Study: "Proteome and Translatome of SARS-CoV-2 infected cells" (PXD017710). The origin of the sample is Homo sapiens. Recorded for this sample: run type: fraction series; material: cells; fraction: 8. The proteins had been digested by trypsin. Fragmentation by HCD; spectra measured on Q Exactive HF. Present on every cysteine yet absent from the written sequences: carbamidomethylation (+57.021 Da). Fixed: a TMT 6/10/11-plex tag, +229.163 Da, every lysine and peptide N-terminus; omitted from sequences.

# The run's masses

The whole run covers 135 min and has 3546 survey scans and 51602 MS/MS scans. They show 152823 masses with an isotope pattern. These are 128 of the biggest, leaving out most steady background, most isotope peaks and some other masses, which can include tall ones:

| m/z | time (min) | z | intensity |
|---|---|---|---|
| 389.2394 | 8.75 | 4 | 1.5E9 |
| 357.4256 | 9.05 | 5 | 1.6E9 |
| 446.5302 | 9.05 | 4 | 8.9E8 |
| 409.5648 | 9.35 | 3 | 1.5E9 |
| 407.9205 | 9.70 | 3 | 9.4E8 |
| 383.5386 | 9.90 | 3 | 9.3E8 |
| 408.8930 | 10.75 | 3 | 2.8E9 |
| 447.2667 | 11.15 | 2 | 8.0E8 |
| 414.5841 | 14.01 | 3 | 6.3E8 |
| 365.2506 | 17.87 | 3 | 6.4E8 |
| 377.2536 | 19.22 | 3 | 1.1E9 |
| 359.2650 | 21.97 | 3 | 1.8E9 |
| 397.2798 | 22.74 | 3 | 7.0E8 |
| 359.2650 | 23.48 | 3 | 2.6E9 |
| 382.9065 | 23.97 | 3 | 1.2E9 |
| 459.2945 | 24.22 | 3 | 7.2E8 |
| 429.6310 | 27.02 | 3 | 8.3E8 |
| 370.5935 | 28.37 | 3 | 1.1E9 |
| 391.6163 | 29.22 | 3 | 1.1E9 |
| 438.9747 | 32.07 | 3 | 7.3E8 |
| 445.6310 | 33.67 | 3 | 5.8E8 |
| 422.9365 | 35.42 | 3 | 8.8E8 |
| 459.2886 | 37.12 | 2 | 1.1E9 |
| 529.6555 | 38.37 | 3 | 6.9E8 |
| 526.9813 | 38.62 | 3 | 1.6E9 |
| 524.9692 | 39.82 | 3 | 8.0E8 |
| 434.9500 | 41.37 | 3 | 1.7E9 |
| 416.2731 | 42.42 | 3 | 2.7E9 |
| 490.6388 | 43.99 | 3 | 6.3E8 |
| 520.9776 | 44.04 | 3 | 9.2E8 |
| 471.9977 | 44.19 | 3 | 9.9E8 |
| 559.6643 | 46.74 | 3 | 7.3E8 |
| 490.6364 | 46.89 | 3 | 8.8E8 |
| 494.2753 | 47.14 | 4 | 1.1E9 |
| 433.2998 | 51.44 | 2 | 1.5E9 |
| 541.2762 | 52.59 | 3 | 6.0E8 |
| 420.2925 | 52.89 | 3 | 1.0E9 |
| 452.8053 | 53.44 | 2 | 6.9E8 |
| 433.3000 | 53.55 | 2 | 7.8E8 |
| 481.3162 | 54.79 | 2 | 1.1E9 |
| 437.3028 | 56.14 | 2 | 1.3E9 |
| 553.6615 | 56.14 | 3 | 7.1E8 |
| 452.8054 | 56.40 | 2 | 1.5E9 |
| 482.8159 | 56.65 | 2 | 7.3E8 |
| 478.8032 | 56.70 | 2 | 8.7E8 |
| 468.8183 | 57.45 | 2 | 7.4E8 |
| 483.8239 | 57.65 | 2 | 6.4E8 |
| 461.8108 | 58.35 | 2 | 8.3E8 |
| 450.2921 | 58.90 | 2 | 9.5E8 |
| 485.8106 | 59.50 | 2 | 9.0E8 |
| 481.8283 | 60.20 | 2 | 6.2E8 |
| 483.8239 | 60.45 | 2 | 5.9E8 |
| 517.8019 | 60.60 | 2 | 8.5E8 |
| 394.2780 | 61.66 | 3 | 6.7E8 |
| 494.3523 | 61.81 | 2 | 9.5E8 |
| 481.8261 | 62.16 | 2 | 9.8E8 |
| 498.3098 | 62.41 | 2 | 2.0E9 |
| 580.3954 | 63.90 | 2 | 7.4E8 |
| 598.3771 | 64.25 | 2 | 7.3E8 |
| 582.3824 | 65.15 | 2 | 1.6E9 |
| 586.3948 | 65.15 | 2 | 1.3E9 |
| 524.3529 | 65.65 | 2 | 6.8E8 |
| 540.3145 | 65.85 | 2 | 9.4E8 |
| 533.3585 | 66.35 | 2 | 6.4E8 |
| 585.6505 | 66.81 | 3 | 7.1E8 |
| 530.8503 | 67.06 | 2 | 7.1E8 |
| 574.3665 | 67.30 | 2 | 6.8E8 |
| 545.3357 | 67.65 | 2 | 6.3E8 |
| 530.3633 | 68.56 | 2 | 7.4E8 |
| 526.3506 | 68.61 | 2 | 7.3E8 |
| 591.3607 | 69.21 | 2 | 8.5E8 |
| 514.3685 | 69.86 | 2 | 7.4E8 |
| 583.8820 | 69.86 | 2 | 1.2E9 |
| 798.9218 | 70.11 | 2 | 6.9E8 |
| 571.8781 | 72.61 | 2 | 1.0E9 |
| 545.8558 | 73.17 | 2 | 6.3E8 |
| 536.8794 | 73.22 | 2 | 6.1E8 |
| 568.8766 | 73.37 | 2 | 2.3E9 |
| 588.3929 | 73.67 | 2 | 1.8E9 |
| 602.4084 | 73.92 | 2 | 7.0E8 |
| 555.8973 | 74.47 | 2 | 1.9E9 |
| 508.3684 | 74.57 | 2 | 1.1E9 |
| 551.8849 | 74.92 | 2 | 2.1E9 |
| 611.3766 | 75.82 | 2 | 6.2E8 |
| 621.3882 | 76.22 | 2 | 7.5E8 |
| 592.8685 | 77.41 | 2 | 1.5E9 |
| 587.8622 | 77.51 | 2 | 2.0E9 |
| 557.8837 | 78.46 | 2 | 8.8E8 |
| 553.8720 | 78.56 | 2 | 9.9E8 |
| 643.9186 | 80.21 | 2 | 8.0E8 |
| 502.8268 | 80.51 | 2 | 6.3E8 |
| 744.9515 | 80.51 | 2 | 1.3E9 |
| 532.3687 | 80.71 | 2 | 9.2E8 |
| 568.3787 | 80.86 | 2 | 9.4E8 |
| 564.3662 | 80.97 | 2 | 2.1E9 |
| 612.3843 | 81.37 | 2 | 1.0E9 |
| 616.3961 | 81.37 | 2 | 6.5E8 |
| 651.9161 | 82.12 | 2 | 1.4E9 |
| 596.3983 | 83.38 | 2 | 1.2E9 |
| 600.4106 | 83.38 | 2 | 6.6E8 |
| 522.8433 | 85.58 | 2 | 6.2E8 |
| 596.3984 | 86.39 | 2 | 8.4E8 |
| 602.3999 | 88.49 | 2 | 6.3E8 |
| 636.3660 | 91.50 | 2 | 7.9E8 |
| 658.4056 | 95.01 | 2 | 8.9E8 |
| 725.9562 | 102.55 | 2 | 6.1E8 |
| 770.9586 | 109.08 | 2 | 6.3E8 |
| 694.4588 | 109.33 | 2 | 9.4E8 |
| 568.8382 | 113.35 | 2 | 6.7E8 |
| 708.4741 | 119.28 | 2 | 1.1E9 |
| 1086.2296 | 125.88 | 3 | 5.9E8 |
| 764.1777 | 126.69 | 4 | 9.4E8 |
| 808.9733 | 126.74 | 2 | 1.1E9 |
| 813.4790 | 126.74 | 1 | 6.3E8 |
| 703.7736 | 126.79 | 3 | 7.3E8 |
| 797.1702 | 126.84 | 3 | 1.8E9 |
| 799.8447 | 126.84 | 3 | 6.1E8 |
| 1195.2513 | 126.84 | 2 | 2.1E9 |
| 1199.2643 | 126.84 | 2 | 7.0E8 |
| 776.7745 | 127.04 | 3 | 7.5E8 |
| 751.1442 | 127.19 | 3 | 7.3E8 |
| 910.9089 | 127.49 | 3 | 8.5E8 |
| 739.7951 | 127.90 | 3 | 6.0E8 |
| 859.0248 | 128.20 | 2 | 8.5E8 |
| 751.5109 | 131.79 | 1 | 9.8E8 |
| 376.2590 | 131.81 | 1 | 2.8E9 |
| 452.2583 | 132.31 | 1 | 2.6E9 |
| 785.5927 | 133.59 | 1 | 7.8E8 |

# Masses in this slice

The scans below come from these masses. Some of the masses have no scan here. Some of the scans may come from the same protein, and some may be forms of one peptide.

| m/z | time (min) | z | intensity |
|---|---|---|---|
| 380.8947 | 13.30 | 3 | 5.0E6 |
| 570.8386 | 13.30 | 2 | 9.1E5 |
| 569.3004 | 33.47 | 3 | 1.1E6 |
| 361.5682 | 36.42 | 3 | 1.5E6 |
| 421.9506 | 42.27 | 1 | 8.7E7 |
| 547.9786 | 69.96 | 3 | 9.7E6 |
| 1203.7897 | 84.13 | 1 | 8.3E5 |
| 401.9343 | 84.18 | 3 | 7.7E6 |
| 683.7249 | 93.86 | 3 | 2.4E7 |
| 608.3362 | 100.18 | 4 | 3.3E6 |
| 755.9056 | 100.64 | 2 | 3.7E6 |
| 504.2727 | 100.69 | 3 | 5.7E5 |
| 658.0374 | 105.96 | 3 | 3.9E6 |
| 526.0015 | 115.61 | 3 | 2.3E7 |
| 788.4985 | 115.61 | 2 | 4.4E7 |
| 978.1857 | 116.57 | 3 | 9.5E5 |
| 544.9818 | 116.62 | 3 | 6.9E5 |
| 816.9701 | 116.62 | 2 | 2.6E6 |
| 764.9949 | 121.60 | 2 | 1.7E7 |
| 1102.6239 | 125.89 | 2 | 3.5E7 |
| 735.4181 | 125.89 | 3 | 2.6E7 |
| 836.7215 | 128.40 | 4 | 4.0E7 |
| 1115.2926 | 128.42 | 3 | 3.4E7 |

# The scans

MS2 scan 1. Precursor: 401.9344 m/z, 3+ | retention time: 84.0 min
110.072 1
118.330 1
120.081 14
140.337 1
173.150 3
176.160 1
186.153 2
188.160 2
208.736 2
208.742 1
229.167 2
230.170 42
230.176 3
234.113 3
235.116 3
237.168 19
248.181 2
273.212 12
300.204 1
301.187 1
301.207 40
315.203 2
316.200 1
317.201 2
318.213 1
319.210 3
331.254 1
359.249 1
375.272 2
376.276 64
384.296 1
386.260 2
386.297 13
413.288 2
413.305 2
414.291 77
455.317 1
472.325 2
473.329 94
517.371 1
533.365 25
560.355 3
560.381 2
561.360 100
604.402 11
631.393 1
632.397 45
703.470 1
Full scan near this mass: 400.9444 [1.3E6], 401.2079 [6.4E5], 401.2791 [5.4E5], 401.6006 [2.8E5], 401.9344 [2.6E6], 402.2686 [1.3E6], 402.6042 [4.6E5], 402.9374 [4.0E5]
Candidate sequences:
#1 ALFAVPK, 98%
Protein: Cleavage and polyadenylation specificity factor subunit 5 (NUDT21, O43809)
Fragment annotation: b3 = 561.360; y2 = 473.329; b2 = 414.291; y1 = 376.276; b4 = 632.397; tag ion = 230.170; b1 = 301.207; a3 = 533.365; y2^2 = 237.168; imm(F) = 120.081; a2 = 386.297; a1 = 273.212; a4 = 604.402; y1-NH3 = 359.249; y2-H2O = 455.317

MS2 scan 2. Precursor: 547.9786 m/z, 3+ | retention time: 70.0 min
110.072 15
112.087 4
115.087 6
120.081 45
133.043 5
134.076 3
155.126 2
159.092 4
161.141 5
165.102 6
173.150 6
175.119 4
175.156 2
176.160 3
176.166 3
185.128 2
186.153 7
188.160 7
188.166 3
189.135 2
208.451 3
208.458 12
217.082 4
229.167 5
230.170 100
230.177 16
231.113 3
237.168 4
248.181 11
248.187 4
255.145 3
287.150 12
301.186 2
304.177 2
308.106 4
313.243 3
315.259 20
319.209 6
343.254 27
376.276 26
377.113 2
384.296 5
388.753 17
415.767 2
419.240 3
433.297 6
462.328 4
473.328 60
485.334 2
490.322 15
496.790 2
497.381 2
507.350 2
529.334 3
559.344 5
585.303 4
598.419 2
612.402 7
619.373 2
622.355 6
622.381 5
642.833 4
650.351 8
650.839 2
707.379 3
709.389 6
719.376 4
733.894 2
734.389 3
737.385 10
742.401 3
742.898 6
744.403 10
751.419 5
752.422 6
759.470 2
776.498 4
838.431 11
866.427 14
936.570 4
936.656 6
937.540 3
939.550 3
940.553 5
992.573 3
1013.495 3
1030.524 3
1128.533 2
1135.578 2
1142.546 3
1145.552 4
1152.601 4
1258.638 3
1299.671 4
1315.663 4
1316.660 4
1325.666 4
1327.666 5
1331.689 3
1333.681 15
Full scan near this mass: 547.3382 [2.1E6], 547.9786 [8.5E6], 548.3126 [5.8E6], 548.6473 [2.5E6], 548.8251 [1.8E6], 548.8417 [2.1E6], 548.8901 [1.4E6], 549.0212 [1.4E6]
Candidate sequences:
#1 LFCSEFRPK, 99%
Protein: High mobility group protein B3 (HMGB3, O15347)
Fragment annotation: tag ion = 230.170; y2 = 473.328; imm(F) = 120.081; b1 = 343.254; y1 = 376.276; a1 = 315.259; y4^2 = 388.753; b2 = 490.322; b5 = 866.427; a5 = 838.431; b4 = 737.385; b3 = 650.351; y3-NH3 = 612.402; a3 = 622.355; a4 = 709.389; imm(C(cam)) = 133.043; y8 = 1299.671; y2^2 = 237.168; imm(R-NH3) = 112.087; b7^2 = 585.303; y4 = 776.498; a2 = 462.328; b4-H2O = 719.376; y7 = 1152.601; y6 = 992.573; b6 = 1013.495; y7-NH3 = 1135.578; y4-NH3 = 759.470; int(CSE) = 377.113; y6^2 = 496.790

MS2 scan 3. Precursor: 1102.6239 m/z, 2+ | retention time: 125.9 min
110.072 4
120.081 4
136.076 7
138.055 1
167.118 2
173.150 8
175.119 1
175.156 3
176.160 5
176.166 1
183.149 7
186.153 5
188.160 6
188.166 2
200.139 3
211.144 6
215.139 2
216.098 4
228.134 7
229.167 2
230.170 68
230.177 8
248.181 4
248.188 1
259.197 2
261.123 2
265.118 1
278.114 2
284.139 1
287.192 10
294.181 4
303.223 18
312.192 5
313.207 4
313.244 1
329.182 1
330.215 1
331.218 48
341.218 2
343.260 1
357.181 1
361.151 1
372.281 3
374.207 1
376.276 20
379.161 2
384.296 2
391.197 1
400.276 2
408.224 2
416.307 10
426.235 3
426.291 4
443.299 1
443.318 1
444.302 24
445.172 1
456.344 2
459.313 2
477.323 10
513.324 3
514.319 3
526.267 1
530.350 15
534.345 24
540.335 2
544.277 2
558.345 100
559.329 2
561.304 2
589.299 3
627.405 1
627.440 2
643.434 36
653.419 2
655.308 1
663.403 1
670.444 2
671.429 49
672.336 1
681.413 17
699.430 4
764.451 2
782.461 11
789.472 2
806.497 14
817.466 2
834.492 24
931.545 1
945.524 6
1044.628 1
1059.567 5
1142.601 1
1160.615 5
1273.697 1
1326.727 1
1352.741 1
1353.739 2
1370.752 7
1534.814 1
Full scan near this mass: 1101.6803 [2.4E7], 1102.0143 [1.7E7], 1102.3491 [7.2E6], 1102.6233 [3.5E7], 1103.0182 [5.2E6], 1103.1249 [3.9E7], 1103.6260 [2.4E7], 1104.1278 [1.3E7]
Candidate sequences:
#1 TINLYPLTNYTFGTK, 99%
Protein: Cleavage and polyadenylation specificity factor subunit 5 (NUDT21, O43809)
Fragment annotation: b3 = 558.345; tag ion = 230.170; b4 = 671.429; b1 = 331.218; a4 = 643.434; b2 = 444.302; y3 = 534.345; b5 = 834.492; y1 = 376.276; a1 = 303.223; y4 = 681.413; a3 = 530.350; a5 = 806.497; y5 = 782.461; a2 = 416.307; y2 = 477.323; y10 = 1370.752; int(IN) = 228.134; imm(Y) = 136.076; int(PL-CO) = 183.149; int(PL) = 211.144; y6 = 945.524; y8 = 1160.615; y7 = 1059.567; int(PLT) = 312.192; b2-H2O = 426.291; int(TN) = 216.098; int(PLT-H2O) = 294.181; imm(F) = 120.081; int(PLTNY) = 589.299; int(PLTN) = 426.235; int(IN-CO) = 200.139; int(TNY) = 379.161; b3-H2O = 540.335; b4-H2O = 653.419; y2-H2O = 459.313; int(INL) = 341.218; int(YP) = 261.123; b5-NH3 = 817.466; y10-H2O M+1 = 1353.739; int(NY) = 278.114; int(LT) = 215.139; y5-H2O = 764.451; b7 = 1044.628; int(TNY-H2O) = 361.151; y10-H2O = 1352.741; int(LTN) = 329.182; y8-H2O = 1142.601; y9 = 1273.697; y4-H2O = 663.403; int(LYP) = 374.207; b6 = 931.545; int(NLY) = 391.197; int(YT) = 265.118

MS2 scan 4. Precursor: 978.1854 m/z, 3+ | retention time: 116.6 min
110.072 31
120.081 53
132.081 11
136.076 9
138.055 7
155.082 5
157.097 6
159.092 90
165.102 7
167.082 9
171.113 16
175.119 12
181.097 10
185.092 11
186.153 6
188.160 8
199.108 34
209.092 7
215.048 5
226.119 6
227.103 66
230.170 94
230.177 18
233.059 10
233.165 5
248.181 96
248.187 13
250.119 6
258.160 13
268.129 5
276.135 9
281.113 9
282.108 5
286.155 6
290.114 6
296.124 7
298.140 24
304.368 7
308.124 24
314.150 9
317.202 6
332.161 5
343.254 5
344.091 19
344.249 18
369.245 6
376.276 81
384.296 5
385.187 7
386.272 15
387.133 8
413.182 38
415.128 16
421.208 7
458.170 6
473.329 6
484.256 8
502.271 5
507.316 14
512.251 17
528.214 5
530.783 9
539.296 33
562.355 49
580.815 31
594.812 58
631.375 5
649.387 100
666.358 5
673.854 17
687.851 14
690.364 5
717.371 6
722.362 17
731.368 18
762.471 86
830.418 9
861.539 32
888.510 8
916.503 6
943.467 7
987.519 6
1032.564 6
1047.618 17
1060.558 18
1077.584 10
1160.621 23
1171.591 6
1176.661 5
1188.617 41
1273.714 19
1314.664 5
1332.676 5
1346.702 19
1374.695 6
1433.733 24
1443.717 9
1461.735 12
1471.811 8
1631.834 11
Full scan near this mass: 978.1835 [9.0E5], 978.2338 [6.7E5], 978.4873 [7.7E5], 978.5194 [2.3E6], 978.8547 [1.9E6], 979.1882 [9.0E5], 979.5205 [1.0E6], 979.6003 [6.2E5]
Candidate sequences:
#1 RPSTSSASGQWSPTPEWVLSWK, 99%
Protein: Protein HID1 (HID1, Q8IV36)
Fragment annotation: y3 = 649.387; tag ion = 230.170; imm(W) = 159.092; y4 = 762.471; y1 = 376.276; int(PE) = 227.103; b10^2 = 594.812; y2 = 562.355; b10 = 1188.617; int(PEW) = 413.182; int(PT) = 199.108; y5 = 861.539; a12 = 1433.733; a10 = 1160.621; a11 = 1346.702; y8 = 1273.714; b9 = 1060.558; b12^2 = 731.368; b12-H2O^2 = 722.362; y6 = 1047.618; int(PEWV) = 512.251; int(PT-CO) = 171.113; b1 = 386.272; b11^2 = 687.851; int(WV-CO) = 258.160; b12 = 1461.735; int(PS) = 185.092; int(PT-H2O) = 181.097; b9^2 = 530.783; b12-H2O = 1443.717; b14^2 = 830.418; int(PS-H2O) = 167.082; a7 = 888.510; y10 = 1471.811; int(PE-H2O) = 209.092; b16^2 = 943.467; int(WV) = 286.155; b11 = 1374.695; b7 = 916.503; b10-NH3 = 1171.591; int(PS-CO) = 157.097; a9 = 1032.564; b8^2 = 502.271; y7 = 1176.661; y3-H2O = 631.375

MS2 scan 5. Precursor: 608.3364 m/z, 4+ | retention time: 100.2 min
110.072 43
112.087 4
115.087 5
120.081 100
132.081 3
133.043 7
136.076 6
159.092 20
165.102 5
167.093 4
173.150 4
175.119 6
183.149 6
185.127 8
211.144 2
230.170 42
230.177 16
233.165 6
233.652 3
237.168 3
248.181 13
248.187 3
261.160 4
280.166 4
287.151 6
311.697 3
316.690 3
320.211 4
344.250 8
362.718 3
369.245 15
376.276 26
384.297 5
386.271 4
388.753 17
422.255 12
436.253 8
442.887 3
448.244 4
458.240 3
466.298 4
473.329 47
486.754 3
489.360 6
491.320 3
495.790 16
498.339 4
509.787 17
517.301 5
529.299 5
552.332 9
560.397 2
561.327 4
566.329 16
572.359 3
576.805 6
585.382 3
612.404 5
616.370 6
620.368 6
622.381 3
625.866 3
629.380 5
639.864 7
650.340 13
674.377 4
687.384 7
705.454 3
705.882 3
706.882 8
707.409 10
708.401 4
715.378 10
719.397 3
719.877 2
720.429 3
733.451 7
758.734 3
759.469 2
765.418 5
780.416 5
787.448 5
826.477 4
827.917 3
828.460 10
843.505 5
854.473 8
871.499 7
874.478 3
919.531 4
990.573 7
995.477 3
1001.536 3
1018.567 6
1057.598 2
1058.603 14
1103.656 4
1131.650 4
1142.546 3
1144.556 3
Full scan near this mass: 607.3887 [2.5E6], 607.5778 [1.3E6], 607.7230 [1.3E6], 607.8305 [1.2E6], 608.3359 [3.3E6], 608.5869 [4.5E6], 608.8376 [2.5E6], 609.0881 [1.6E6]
Compared with scan 2, this peptide measures about 788.40 Da heavier. The peaks in common include scan 2's y1, y2, y2^2 and y4^2. Shifted by that mass: that scan's b1 to 1131.650 (b8 here).
Candidate sequences:
#1 RPPSGFFLFCSEFRPK, 99%
Protein: High mobility group protein B3 (HMGB3, O15347)
Fragment annotation: imm(F) = 120.081; y2 = 473.329; tag ion = 230.170; y1 = 376.276; b7^2 = 509.787; y4^2 = 388.753; b8^2 = 566.329; y8^2 = 650.340; b5-NH3 = 707.409; b6-NH3 = 854.473; b6^2 = 436.253; y9^2 = 706.882; imm(C(cam)) = 133.043; b9^2 = 639.864; b6 = 871.499; a7 = 990.573; y7^2 = 576.805; b7 = 1018.567; int(FL-CO) = 233.165; y3-NH3 = 612.404; a6 = 843.505; y10^2 = 780.416; imm(R-NH3) = 112.087; b2-NH3 = 466.298; a8 = 1103.656; b8 = 1131.650; b1 = 386.271; int(FL) = 261.160; b12^2 = 827.917; y2^2 = 237.168; b5^2 = 362.718; b2-NH3^2 = 233.652; b7-NH3 = 1001.536; b10^2 = 719.877; y4-NH3 = 759.469

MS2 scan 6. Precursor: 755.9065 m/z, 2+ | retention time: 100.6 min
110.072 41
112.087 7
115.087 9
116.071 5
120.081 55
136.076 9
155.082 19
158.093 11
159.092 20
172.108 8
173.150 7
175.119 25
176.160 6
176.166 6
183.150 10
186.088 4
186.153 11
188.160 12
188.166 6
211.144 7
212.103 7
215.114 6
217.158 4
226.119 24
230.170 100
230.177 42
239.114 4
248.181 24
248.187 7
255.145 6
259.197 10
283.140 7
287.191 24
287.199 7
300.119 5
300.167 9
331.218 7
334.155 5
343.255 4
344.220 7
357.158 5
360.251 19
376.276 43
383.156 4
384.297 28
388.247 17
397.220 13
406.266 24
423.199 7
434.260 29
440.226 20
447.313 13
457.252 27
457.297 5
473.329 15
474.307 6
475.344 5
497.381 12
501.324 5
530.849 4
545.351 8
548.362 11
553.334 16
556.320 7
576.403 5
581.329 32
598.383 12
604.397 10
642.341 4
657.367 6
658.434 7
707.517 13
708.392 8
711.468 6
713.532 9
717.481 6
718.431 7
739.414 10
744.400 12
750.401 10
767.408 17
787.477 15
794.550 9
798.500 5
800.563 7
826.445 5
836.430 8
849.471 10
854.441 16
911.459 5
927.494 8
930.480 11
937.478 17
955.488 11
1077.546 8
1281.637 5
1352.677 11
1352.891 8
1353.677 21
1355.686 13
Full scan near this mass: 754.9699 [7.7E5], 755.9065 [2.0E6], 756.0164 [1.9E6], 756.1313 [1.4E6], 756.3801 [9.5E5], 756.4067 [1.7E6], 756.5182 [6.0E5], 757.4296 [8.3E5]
Candidate sequences:
#1 GFFWSTVPGAGR, 99%
Protein: Protein HID1 (HID1, Q8IV36)
Fragment annotation: tag ion = 230.170; imm(F) = 120.081; b3 = 581.329; b2 = 434.260; y5 = 457.252; y1 = 175.119; a2 = 406.266; b1 = 287.191; int(PGA) = 226.119; imm(W) = 159.092; y5-NH3 = 440.226; b4 = 767.408; b6-H2O = 937.478; a3 = 553.334; b5 = 854.441; y8 = 744.400; b6 = 955.488; y9 = 930.480; y1-NH3 = 158.093; a4 = 739.414; a1 = 259.197; y10 = 1077.546; a6 = 927.494; b5-H2O = 836.430; imm(R-NH3) = 112.087; y6 = 556.320; int(PGAG) = 283.140; y7 = 657.367; y2-NH3 = 215.114; a5 = 826.445; int(GAG) = 186.088

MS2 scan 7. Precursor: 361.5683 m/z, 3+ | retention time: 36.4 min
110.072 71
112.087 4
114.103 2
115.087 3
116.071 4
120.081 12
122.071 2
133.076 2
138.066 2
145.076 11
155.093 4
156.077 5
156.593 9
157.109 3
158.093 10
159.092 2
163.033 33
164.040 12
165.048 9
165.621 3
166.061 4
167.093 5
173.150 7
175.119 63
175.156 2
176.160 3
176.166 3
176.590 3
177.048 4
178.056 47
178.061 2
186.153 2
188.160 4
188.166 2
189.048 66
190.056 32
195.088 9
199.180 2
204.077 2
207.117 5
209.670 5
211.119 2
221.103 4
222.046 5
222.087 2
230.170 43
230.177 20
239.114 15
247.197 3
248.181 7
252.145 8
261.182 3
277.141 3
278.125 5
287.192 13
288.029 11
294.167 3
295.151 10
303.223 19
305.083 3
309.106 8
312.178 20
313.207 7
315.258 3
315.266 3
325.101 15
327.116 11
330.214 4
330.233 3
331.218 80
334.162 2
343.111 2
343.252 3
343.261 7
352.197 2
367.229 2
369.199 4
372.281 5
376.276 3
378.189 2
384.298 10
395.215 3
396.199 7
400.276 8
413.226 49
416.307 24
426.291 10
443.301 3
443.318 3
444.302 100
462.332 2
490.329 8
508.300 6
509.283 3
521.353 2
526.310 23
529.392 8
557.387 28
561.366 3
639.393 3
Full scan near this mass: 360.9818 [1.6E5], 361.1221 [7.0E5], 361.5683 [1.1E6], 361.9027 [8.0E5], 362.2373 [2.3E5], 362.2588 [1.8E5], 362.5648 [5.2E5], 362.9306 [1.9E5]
Candidate sequences:
#1 TLLLTHR, 99%
Protein: 5-taurinomethyluridine-[tRNA] synthase subunit MTO1, mitochondrial (MTO1, Q9Y2Z2)
Fragment annotation: b2 = 444.302; b1 = 331.218; imm(H) = 110.072; y1 = 175.119; y3 = 413.226; tag ion = 230.170; b3 = 557.387; a2 = 416.307; y4 = 526.310; y2 = 312.178; a1 = 303.223; int(TH) = 239.114; b2-H2O = 426.291; y2-NH3 = 295.151; y1-NH3 = 158.093; y2^2 = 156.593; a3 = 529.392; y3-NH3 = 396.199; y4-H2O = 508.300; y3^2 = 207.117; imm(R-NH3) = 112.087; int(TH-H2O) = 221.103; y1-H2O = 157.109; y2-H2O = 294.167; y5 = 639.393; y3-H2O = 395.215; y4-NH3 = 509.283; int(LTH) = 352.197; int(TH-CO) = 211.119

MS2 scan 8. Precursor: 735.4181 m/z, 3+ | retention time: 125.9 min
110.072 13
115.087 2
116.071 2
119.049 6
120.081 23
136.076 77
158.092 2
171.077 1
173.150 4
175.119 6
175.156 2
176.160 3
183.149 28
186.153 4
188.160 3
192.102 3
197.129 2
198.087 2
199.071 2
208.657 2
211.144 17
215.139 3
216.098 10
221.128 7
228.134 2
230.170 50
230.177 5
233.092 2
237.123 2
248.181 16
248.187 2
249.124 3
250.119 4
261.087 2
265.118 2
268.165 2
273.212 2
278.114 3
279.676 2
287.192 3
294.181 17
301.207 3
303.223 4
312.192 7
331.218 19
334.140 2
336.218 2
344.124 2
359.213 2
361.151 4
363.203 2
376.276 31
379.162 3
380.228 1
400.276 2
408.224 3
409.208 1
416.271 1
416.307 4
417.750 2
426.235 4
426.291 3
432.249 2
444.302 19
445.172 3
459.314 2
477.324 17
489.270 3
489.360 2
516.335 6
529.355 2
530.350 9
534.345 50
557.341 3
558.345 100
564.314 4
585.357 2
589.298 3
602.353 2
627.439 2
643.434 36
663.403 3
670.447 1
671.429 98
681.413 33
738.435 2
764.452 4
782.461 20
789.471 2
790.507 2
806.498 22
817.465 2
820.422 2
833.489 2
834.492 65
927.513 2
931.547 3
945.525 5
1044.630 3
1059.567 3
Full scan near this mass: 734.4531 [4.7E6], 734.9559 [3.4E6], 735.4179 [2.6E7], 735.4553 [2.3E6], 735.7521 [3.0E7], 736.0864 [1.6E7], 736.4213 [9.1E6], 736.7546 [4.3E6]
Same neutral mass as scan 3, at another charge and at about the same time. The peaks in common include scan 3's b7, y1, y2, y3, y4, y5, y6 and y7.
Candidate sequences:
#1 TINLYPLTNYTFGTK, 99%
Protein: Cleavage and polyadenylation specificity factor subunit 5 (NUDT21, O43809)
Fragment annotation: b3 = 558.345; b4 = 671.429; imm(Y) = 136.076; b5 = 834.492; tag ion = 230.170; y3 = 534.345; a4 = 643.434; y4 = 681.413; y1 = 376.276; int(PL-CO) = 183.149; imm(F) = 120.081; a5 = 806.498; y5 = 782.461; b2 = 444.302; b1 = 331.218; y2 = 477.324; int(PL) = 211.144; int(PLT-H2O) = 294.181; int(TN) = 216.098; a3 = 530.350; int(PLT) = 312.192; int(TF-CO) = 221.128; y3-H2O = 516.335; y6 = 945.525; int(TNY-H2O) = 361.151; a2 = 416.307; int(NY-CO) = 250.119; int(PLTN) = 426.235; a1 = 303.223; y5-H2O = 764.452; y4-H2O = 663.403; int(LT) = 215.139; int(NY) = 278.114; int(TNY) = 379.162; int(PLTNY) = 589.298; int(TF) = 249.124; b6 = 931.547; b7 = 1044.630; b2-H2O = 426.291; y7 = 1059.567; int(YT-CO) = 237.123; b5-NH3 = 817.465; y6-H2O = 927.513; int(YT) = 265.118; int(LT-H2O) = 197.129; y2-H2O = 459.314; int(TN-H2O) = 198.087; int(IN) = 228.134

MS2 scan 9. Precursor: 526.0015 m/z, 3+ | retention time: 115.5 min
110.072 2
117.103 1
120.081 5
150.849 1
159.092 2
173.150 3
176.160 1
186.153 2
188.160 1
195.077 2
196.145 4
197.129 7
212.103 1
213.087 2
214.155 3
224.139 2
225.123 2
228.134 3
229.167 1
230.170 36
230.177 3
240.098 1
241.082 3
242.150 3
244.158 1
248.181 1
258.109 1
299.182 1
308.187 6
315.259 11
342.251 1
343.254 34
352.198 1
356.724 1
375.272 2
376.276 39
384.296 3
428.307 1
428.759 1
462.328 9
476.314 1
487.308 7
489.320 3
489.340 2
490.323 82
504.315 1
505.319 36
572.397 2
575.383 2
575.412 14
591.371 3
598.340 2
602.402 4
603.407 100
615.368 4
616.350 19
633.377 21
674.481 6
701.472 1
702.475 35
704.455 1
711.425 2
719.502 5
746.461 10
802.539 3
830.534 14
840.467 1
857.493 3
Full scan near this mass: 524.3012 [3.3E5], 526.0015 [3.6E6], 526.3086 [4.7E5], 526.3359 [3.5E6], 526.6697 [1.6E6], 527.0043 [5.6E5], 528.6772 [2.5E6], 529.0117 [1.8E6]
Candidate sequences:
#1 LFLVQLQEK, 99%
Protein: Cleavage and polyadenylation specificity factor subunit 5 (NUDT21, O43809)
Fragment annotation: b3 = 603.407; b2 = 490.323; y1 = 376.276; tag ion = 230.170; y2 = 505.319; b4 = 702.475; b1 = 343.254; y3 = 633.377; y3-NH3 = 616.350; b5 = 830.534; a3 = 575.412; a1 = 315.259; y4 = 746.461; a2 = 462.328; y2-H2O = 487.308; y3-H2O^2 = 308.187; a4 = 674.481; imm(F) = 120.081; y3-H2O = 615.368; a5 = 802.539; int(VQ) = 228.134; int(QL-CO) = 214.155; y5-NH3 = 857.493; int(QL) = 242.150; y2-H2O^2 = 244.158; int(QE) = 258.109; y5-H2O^2 = 428.759; int(QE-H2O) = 240.098

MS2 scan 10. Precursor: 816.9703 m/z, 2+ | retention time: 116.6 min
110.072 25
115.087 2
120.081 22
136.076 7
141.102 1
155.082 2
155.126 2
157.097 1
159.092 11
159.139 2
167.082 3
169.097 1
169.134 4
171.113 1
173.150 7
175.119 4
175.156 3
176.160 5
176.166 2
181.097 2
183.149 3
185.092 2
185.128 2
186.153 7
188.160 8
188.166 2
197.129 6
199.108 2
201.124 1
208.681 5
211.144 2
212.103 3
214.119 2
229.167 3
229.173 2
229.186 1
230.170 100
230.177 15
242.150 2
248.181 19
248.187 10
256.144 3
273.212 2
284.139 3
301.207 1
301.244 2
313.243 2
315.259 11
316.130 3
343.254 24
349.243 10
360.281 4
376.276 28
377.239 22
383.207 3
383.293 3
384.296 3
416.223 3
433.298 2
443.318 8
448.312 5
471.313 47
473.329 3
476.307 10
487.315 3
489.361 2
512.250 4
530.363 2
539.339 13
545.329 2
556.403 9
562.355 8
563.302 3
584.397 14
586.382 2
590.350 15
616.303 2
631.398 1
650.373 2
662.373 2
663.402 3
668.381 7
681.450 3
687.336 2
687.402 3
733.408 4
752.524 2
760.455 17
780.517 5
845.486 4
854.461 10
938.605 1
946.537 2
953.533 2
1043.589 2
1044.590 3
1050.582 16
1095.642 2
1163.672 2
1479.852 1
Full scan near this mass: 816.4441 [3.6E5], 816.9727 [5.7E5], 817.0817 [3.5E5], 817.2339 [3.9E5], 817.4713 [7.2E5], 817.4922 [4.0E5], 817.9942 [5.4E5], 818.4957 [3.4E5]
Candidate sequences:
#1 FVNPWPTWK, 99%
Protein: N-acyl-phosphatidylethanolamine-hydrolyzing phospholipase D (NAPEPLD, Q6IQ20)
Fragment annotation: tag ion = 230.170; y1 = 376.276; imm(F) = 120.081; b1 = 377.239; y4 = 760.455; b3 = 590.350; imm(W) = 159.092; a1 = 349.243; b2 = 476.307; y2 = 562.355; a2 = 448.312; b4 = 687.402; y3 = 663.402; y6 M+1 = 1044.590; y6 = 1043.589; y2-NH3 = 545.329; y5 = 946.537
Probably mixed in: LQLPVWEYK/2 at m/z 817.49, with b2 = 471.313; y2 = 539.339; b3 = 584.397; y3 = 668.381; b4 = 681.450; b5 = 780.517; y4 = 854.461; y5 = 953.533; y6 = 1050.582; b7 = 1095.642; y7 = 1163.672

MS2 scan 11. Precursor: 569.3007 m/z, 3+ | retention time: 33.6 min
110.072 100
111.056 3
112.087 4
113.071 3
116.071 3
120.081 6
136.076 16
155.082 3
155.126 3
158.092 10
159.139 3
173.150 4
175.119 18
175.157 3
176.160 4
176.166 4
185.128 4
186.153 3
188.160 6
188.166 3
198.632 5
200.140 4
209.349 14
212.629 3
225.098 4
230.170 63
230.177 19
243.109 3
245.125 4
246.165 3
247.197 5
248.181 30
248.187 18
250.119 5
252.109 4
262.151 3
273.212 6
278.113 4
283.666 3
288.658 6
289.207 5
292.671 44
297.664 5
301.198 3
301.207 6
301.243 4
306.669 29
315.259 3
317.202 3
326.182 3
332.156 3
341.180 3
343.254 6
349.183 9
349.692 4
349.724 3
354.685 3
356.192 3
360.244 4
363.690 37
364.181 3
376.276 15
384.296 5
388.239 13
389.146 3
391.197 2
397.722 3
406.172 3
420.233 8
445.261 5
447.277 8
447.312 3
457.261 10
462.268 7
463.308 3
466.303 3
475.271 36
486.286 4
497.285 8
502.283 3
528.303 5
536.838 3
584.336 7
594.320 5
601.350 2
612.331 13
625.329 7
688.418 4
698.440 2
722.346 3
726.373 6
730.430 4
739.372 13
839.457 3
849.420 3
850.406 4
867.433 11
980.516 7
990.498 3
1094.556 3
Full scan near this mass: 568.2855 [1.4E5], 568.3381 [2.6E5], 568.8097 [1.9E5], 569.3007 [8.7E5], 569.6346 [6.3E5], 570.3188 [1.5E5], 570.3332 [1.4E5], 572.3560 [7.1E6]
Candidate sequences:
#1 ASSHNLQNYISSR, 99%
Protein: CNK3/IPCEF1 fusion protein (CNK3/IPCEF1, G9CGD6) (or a close relative)
Fragment annotation: imm(H) = 110.072; tag ion = 230.170; b5^2 = 363.690; b3 = 475.271; b4^2 = 306.669; y1 = 175.119; imm(Y) = 136.076; b4 = 612.331; y6 = 739.372; b2 = 388.239; y7 = 867.433; y1-NH3 = 158.092; b3-H2O = 457.261; y3 = 349.183; a3 = 447.277; b6^2 = 420.233; y4 = 462.268; y8 = 980.516; y5 = 625.329; a4 = 584.336; b5 = 726.373; a1 = 273.212; b1 = 301.207; int(NY-CO) = 250.119; b4-H2O = 594.320; b4-H2O^2 = 297.664; int(SH) = 225.098; y2-NH3 = 245.125; y7-NH3 = 850.406; int(NY) = 278.113; a2 = 360.244; int(HN) = 252.109; imm(R-NH3) = 112.087; y7-H2O = 849.420; y3-NH3 = 332.156; int(QN) = 243.109; y6-NH3 = 722.346; y2 = 262.151; b5-H2O^2 = 354.685; b6 = 839.457; int(NLQ) = 356.192; int(QNY) = 406.172; y9 = 1094.556; int(NYI) = 391.197

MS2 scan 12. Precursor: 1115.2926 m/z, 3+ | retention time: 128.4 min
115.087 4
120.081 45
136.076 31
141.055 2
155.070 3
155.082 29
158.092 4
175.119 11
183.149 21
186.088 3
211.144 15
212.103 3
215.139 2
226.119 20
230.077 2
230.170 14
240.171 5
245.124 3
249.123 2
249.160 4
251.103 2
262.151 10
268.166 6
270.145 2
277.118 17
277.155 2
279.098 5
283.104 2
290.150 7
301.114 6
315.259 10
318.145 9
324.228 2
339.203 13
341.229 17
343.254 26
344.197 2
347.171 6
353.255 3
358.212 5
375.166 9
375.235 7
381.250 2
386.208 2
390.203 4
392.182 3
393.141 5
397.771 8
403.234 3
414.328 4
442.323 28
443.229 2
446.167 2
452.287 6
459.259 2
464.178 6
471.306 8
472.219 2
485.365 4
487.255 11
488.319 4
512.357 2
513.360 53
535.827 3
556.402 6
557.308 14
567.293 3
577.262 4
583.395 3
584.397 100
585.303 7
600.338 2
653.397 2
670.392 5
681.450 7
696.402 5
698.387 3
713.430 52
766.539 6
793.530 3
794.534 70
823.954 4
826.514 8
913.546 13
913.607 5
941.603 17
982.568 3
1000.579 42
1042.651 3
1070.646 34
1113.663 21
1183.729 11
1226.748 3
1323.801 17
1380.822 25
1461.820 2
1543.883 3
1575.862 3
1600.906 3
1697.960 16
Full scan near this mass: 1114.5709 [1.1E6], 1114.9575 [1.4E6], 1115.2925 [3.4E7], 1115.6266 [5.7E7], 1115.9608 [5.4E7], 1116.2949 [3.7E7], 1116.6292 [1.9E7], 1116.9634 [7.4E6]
Candidate sequences:
#1 LVAAPLFELYDNAPGYGPIISSLPQLLSR, 99%
Protein: Cleavage and polyadenylation specificity factor subunit 5 (NUDT21, O43809)
Fragment annotation: b4 = 584.397; b6 = 794.534; b3 = 513.360; y6 = 713.430; imm(F) = 120.081; y9 = 1000.579; b8 = 1070.646; imm(Y) = 136.076; int(PG) = 155.082; b2 = 442.323; b1 = 343.254; y13 = 1380.822; y10 = 1113.663; int(PL-CO) = 183.149; int(PQ) = 226.119; int(FE) = 277.118; y12 = 1323.801; b7 = 941.603; y16 = 1697.960; int(PL) = 211.144; tag ion = 230.170; int(LPQ) = 339.203; y8 = 913.546; y1 = 175.119; int(PLFE) = 487.255; b9 = 1183.729; a1 = 315.259; y2 = 262.151; int(PGY) = 318.145; int(PGYG) = 375.166; y7 = 826.514; b5 = 681.450; int(PGYGPI) = 585.303; y3 = 375.235; a6 = 766.539; a4 = 556.402; int(GPI) = 268.166; int(DNA) = 301.114; int(LPQL) = 452.287; int(YDNA) = 464.178; y6-NH3 = 696.402; a7 = 913.607; y3-NH3 = 358.212; int(YD) = 279.098; int(YDN) = 393.141; a3 = 485.365; y4 = 488.319; int(LY-CO) = 249.160; a2 = 414.328; y1-NH3 = 158.092; int(LFE) = 390.203; int(NA) = 186.088; a8 = 1042.651; y15 = 1600.906; y11 = 1226.748; y14 = 1543.883; b12 = 1575.862; int(LYD) = 392.182; y9-H2O = 982.568; y2-NH3 = 245.124; int(PLFEL) = 600.338; int(PGYGP) = 472.219; int(DN) = 230.077; int(PII) = 324.228; b11 = 1461.820; int(GPII) = 381.250; int(YD-CO) = 251.103; int(FE-CO) = 249.123; int(LY) = 277.155; y12-H2O^2 = 653.397

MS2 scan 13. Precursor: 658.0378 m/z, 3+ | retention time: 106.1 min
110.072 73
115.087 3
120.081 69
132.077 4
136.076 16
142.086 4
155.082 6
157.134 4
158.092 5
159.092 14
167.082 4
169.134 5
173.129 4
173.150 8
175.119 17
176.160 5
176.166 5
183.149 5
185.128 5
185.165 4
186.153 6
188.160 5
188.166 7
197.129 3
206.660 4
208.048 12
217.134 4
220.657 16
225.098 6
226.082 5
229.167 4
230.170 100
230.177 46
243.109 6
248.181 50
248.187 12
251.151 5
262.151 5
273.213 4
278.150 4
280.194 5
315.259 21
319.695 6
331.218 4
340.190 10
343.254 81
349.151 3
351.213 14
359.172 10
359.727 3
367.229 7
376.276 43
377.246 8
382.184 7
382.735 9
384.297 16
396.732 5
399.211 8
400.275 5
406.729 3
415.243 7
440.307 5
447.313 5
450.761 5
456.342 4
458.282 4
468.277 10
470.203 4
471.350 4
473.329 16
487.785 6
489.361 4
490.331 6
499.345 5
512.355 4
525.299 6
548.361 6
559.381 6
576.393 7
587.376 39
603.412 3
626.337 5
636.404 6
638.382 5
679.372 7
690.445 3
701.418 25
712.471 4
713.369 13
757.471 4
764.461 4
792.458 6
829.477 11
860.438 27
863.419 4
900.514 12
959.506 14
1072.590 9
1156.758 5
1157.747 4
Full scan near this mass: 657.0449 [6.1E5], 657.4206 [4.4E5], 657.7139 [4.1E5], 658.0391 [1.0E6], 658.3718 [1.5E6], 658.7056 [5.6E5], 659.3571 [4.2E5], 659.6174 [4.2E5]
Candidate sequences:
#1 IPFNQALVFSNLHSR, 99%
Protein: Probable ATP-dependent RNA helicase DDX20 (DDX20, Q9UHI6)
Fragment annotation: tag ion = 230.170; b1 = 343.254; imm(H) = 110.072; imm(F) = 120.081; b3 = 587.376; y7 = 860.438; b4 = 701.418; a1 = 315.259; y1 = 175.119; y8 = 959.506; y6 = 713.369; b6 = 900.514; b5 = 829.477; int(PFN) = 359.172; y9 = 1072.590; y3 = 399.211; y3-NH3 = 382.184; a3 = 559.381; y1-NH3 = 158.092; y2 = 262.151; y5 = 626.337; b2 = 440.307; int(FSN) = 349.151

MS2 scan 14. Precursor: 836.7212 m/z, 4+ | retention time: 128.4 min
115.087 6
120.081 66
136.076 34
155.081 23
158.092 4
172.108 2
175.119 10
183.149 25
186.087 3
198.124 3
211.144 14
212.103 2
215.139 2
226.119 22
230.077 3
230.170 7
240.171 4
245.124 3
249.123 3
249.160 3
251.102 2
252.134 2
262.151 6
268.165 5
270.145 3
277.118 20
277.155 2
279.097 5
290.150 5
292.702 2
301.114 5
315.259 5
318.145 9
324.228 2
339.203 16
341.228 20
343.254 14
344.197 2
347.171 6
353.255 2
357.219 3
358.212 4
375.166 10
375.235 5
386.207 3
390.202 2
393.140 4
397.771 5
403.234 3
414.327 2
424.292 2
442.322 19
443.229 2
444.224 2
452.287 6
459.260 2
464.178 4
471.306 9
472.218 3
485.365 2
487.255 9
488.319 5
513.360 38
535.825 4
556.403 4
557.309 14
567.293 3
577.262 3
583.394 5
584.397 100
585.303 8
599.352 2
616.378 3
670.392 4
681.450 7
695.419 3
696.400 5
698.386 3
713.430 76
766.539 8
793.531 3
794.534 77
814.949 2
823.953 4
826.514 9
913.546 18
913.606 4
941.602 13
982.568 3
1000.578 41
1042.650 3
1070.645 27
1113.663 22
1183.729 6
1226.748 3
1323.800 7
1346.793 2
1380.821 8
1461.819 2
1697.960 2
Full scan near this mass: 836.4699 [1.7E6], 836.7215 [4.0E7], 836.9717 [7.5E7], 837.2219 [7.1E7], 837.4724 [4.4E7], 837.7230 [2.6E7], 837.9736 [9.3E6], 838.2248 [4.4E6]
Same neutral mass as scan 12, at another charge and at about the same time. Recurring here: that scan's y7, y8, y9, y10, y11, y12, y13 and y16.
Candidate sequences:
#1 LVAAPLFELYDNAPGYGPIISSLPQLLSR, 99%
Protein: Cleavage and polyadenylation specificity factor subunit 5 (NUDT21, O43809)
Fragment annotation: b4 = 584.397; b6 = 794.534; y6 = 713.430; imm(F) = 120.081; y9 = 1000.578; b3 = 513.360; imm(Y) = 136.076; b8 = 1070.645; int(PL-CO) = 183.149; int(PG) = 155.081; int(PQ) = 226.119; y10 = 1113.663; int(FE) = 277.118; b2 = 442.322; y8 = 913.546; int(LPQ) = 339.203; int(PL) = 211.144; b1 = 343.254; b7 = 941.602; int(PGYG) = 375.166; y1 = 175.119; int(PGY) = 318.145; int(PLFE) = 487.255; y7 = 826.514; y13 = 1380.821; a6 = 766.539; int(PGYGPI) = 585.303; tag ion = 230.170; y12 = 1323.800; b5 = 681.450; y2 = 262.151; b9 = 1183.729; int(LPQL) = 452.287; int(GPI) = 268.165; y4 = 488.319; y6-NH3 = 696.400; int(YD) = 279.097; y3 = 375.235; a1 = 315.259; int(DNA) = 301.114; int(YDNA) = 464.178; a4 = 556.403; y1-NH3 = 158.092; y3-NH3 = 358.212; a7 = 913.606; int(YDN) = 393.140; int(PQ-CO) = 198.124; y2-NH3 = 245.124; int(DN) = 230.077; int(LY-CO) = 249.160; y5 = 616.378; int(PGYGP) = 472.218; y11 = 1226.748; y6^2 = 357.219; y9-H2O = 982.568; int(NA) = 186.087; int(FE-CO) = 249.123; y6-H2O = 695.419; a8 = 1042.650; a2 = 414.327; int(LFE) = 390.202; int(PII) = 324.228; int(LY) = 277.155; b11 = 1461.819; y5-NH3 = 599.352; b10 = 1346.793; a3 = 485.365; y16 = 1697.960; int(YD-CO) = 251.102

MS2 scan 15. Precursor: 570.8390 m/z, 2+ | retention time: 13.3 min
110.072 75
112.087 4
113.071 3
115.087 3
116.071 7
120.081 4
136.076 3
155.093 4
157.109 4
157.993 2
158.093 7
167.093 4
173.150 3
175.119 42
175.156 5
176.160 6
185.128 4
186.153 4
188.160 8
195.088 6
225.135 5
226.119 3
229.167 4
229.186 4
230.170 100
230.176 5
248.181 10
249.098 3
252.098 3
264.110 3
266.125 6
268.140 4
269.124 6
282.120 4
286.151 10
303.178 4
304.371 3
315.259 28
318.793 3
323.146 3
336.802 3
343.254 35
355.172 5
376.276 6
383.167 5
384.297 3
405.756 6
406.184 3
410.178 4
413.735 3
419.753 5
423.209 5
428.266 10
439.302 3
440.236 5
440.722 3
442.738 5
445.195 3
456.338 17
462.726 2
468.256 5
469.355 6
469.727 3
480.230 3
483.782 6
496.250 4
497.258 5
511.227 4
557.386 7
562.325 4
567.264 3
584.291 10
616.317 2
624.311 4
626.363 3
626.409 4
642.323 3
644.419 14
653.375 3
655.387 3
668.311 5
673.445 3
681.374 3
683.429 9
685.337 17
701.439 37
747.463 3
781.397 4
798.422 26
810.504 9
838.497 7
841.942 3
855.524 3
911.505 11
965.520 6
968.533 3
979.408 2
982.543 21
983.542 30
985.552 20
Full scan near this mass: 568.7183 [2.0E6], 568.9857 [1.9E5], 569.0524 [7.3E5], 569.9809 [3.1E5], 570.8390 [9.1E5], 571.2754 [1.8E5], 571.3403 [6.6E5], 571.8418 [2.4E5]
Candidate sequences:
#1 IITSGHQR, 99%
Protein: Protein HID1 (HID1, Q8IV36)
Fragment annotation: tag ion = 230.170; imm(H) = 110.072; y1 = 175.119; b5 = 701.439; b1 = 343.254; a1 = 315.259; y7 = 798.422; b2 = 456.338; y6 = 685.337; b4 = 644.419; y2-NH3 = 286.151; y5 = 584.291; a6 = 810.504; b5-H2O = 683.429; b6 = 838.497; b3 = 557.386; y1-NH3 = 158.093; int(HQ) = 266.125; int(GH) = 195.088; b7^2 = 483.782; y4 = 497.258; y3-NH3 = 423.209; y3 = 440.236; y6-NH3 = 668.311; b6^2 = 419.753; int(TSGH) = 383.167; int(SGHQ) = 410.178; y2 = 303.178; prec-NH3^2 = 562.325; int(SGH) = 282.120; y1-H2O = 157.109; int(GH-CO) = 167.093; b4-H2O = 626.409; imm(R-NH3) = 112.087; y7-NH3 = 781.397; int(GHQ) = 323.146; y5-NH3 = 567.264; y4-NH3 = 480.230; a5 = 673.445; int(SGH-H2O) = 264.110

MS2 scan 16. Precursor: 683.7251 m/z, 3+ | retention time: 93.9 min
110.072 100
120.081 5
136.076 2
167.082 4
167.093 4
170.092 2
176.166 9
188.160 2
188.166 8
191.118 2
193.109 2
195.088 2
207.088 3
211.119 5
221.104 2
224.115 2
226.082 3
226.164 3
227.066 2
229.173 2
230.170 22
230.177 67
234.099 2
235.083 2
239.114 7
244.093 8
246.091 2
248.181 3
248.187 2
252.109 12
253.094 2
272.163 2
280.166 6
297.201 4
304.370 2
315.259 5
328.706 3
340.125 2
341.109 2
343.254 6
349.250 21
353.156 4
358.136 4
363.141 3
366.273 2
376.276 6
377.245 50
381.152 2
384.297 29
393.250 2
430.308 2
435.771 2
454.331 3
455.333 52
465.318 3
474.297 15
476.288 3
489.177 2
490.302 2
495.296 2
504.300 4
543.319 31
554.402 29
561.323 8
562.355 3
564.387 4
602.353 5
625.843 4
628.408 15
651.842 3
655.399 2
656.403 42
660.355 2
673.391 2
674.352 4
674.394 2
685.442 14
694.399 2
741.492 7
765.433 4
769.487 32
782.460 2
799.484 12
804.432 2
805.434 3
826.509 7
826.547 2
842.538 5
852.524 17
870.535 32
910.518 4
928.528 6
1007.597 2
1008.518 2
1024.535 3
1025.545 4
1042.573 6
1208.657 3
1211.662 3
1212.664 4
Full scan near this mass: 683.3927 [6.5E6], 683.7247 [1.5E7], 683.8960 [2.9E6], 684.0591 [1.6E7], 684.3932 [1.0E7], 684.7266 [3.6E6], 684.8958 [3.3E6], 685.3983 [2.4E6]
Candidate sequences: not identified

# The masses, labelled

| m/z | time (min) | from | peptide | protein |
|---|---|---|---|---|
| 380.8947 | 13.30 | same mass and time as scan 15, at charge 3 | IITSGHQR | HID1 |
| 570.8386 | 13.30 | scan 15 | IITSGHQR | HID1 |
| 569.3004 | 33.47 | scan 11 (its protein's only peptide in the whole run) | ASSHNLQNYISSR | CNK3/IPCEF1 (or a close relative) (rests on one peptide) |
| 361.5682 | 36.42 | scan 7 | TLLLTHR | MTO1 |
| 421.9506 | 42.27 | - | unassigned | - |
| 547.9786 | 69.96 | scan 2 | LFCSEFRPK | HMGB3 |
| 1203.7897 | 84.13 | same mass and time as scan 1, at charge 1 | ALFAVPK | NUDT21 |
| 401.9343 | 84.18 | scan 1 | ALFAVPK | NUDT21 |
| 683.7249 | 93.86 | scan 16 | unassigned | - |
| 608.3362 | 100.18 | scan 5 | RPPSGFFLFCSEFRPK | HMGB3 |
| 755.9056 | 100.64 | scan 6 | GFFWSTVPGAGR | HID1 |
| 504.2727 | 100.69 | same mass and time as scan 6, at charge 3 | GFFWSTVPGAGR | HID1 |
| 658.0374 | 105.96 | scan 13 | IPFNQALVFSNLHSR | DDX20 |
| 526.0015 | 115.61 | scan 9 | LFLVQLQEK | NUDT21 |
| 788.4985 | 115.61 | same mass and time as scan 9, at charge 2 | LFLVQLQEK | NUDT21 |
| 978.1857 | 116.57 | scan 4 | RPSTSSASGQWSPTPEWVLSWK | HID1 |
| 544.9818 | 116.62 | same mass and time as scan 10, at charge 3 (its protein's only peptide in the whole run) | FVNPWPTWK | NAPEPLD (rests on one peptide) |
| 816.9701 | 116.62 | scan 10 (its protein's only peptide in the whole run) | FVNPWPTWK | NAPEPLD (rests on one peptide) |
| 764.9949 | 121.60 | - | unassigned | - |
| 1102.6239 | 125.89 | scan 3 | TINLYPLTNYTFGTK | NUDT21 |
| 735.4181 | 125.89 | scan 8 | TINLYPLTNYTFGTK | NUDT21 |
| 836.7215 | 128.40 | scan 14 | LVAAPLFELYDNAPGYGPIISSLPQLLSR | NUDT21 |
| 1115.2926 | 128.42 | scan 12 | LVAAPLFELYDNAPGYGPIISSLPQLLSR | NUDT21 |

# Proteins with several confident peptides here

- Scans 1, 3, 8, 9, 12 and 14: 4 peptides of Cleavage and polyadenylation specificity factor subunit 5 (NUDT21, O43809). These scans cover residues 36-50, 174-189 and 193-221 of its 227 residues.
- Scans 2 and 5: 2 peptides of High mobility group protein B3 (HMGB3, O15347). These scans cover residues 95-110 of its 200 residues.
- Scans 4, 6 and 15: 3 peptides of Protein HID1 (HID1, Q8IV36). These scans cover residues 116-127, 469-476 and 668-689 of its 788 residues.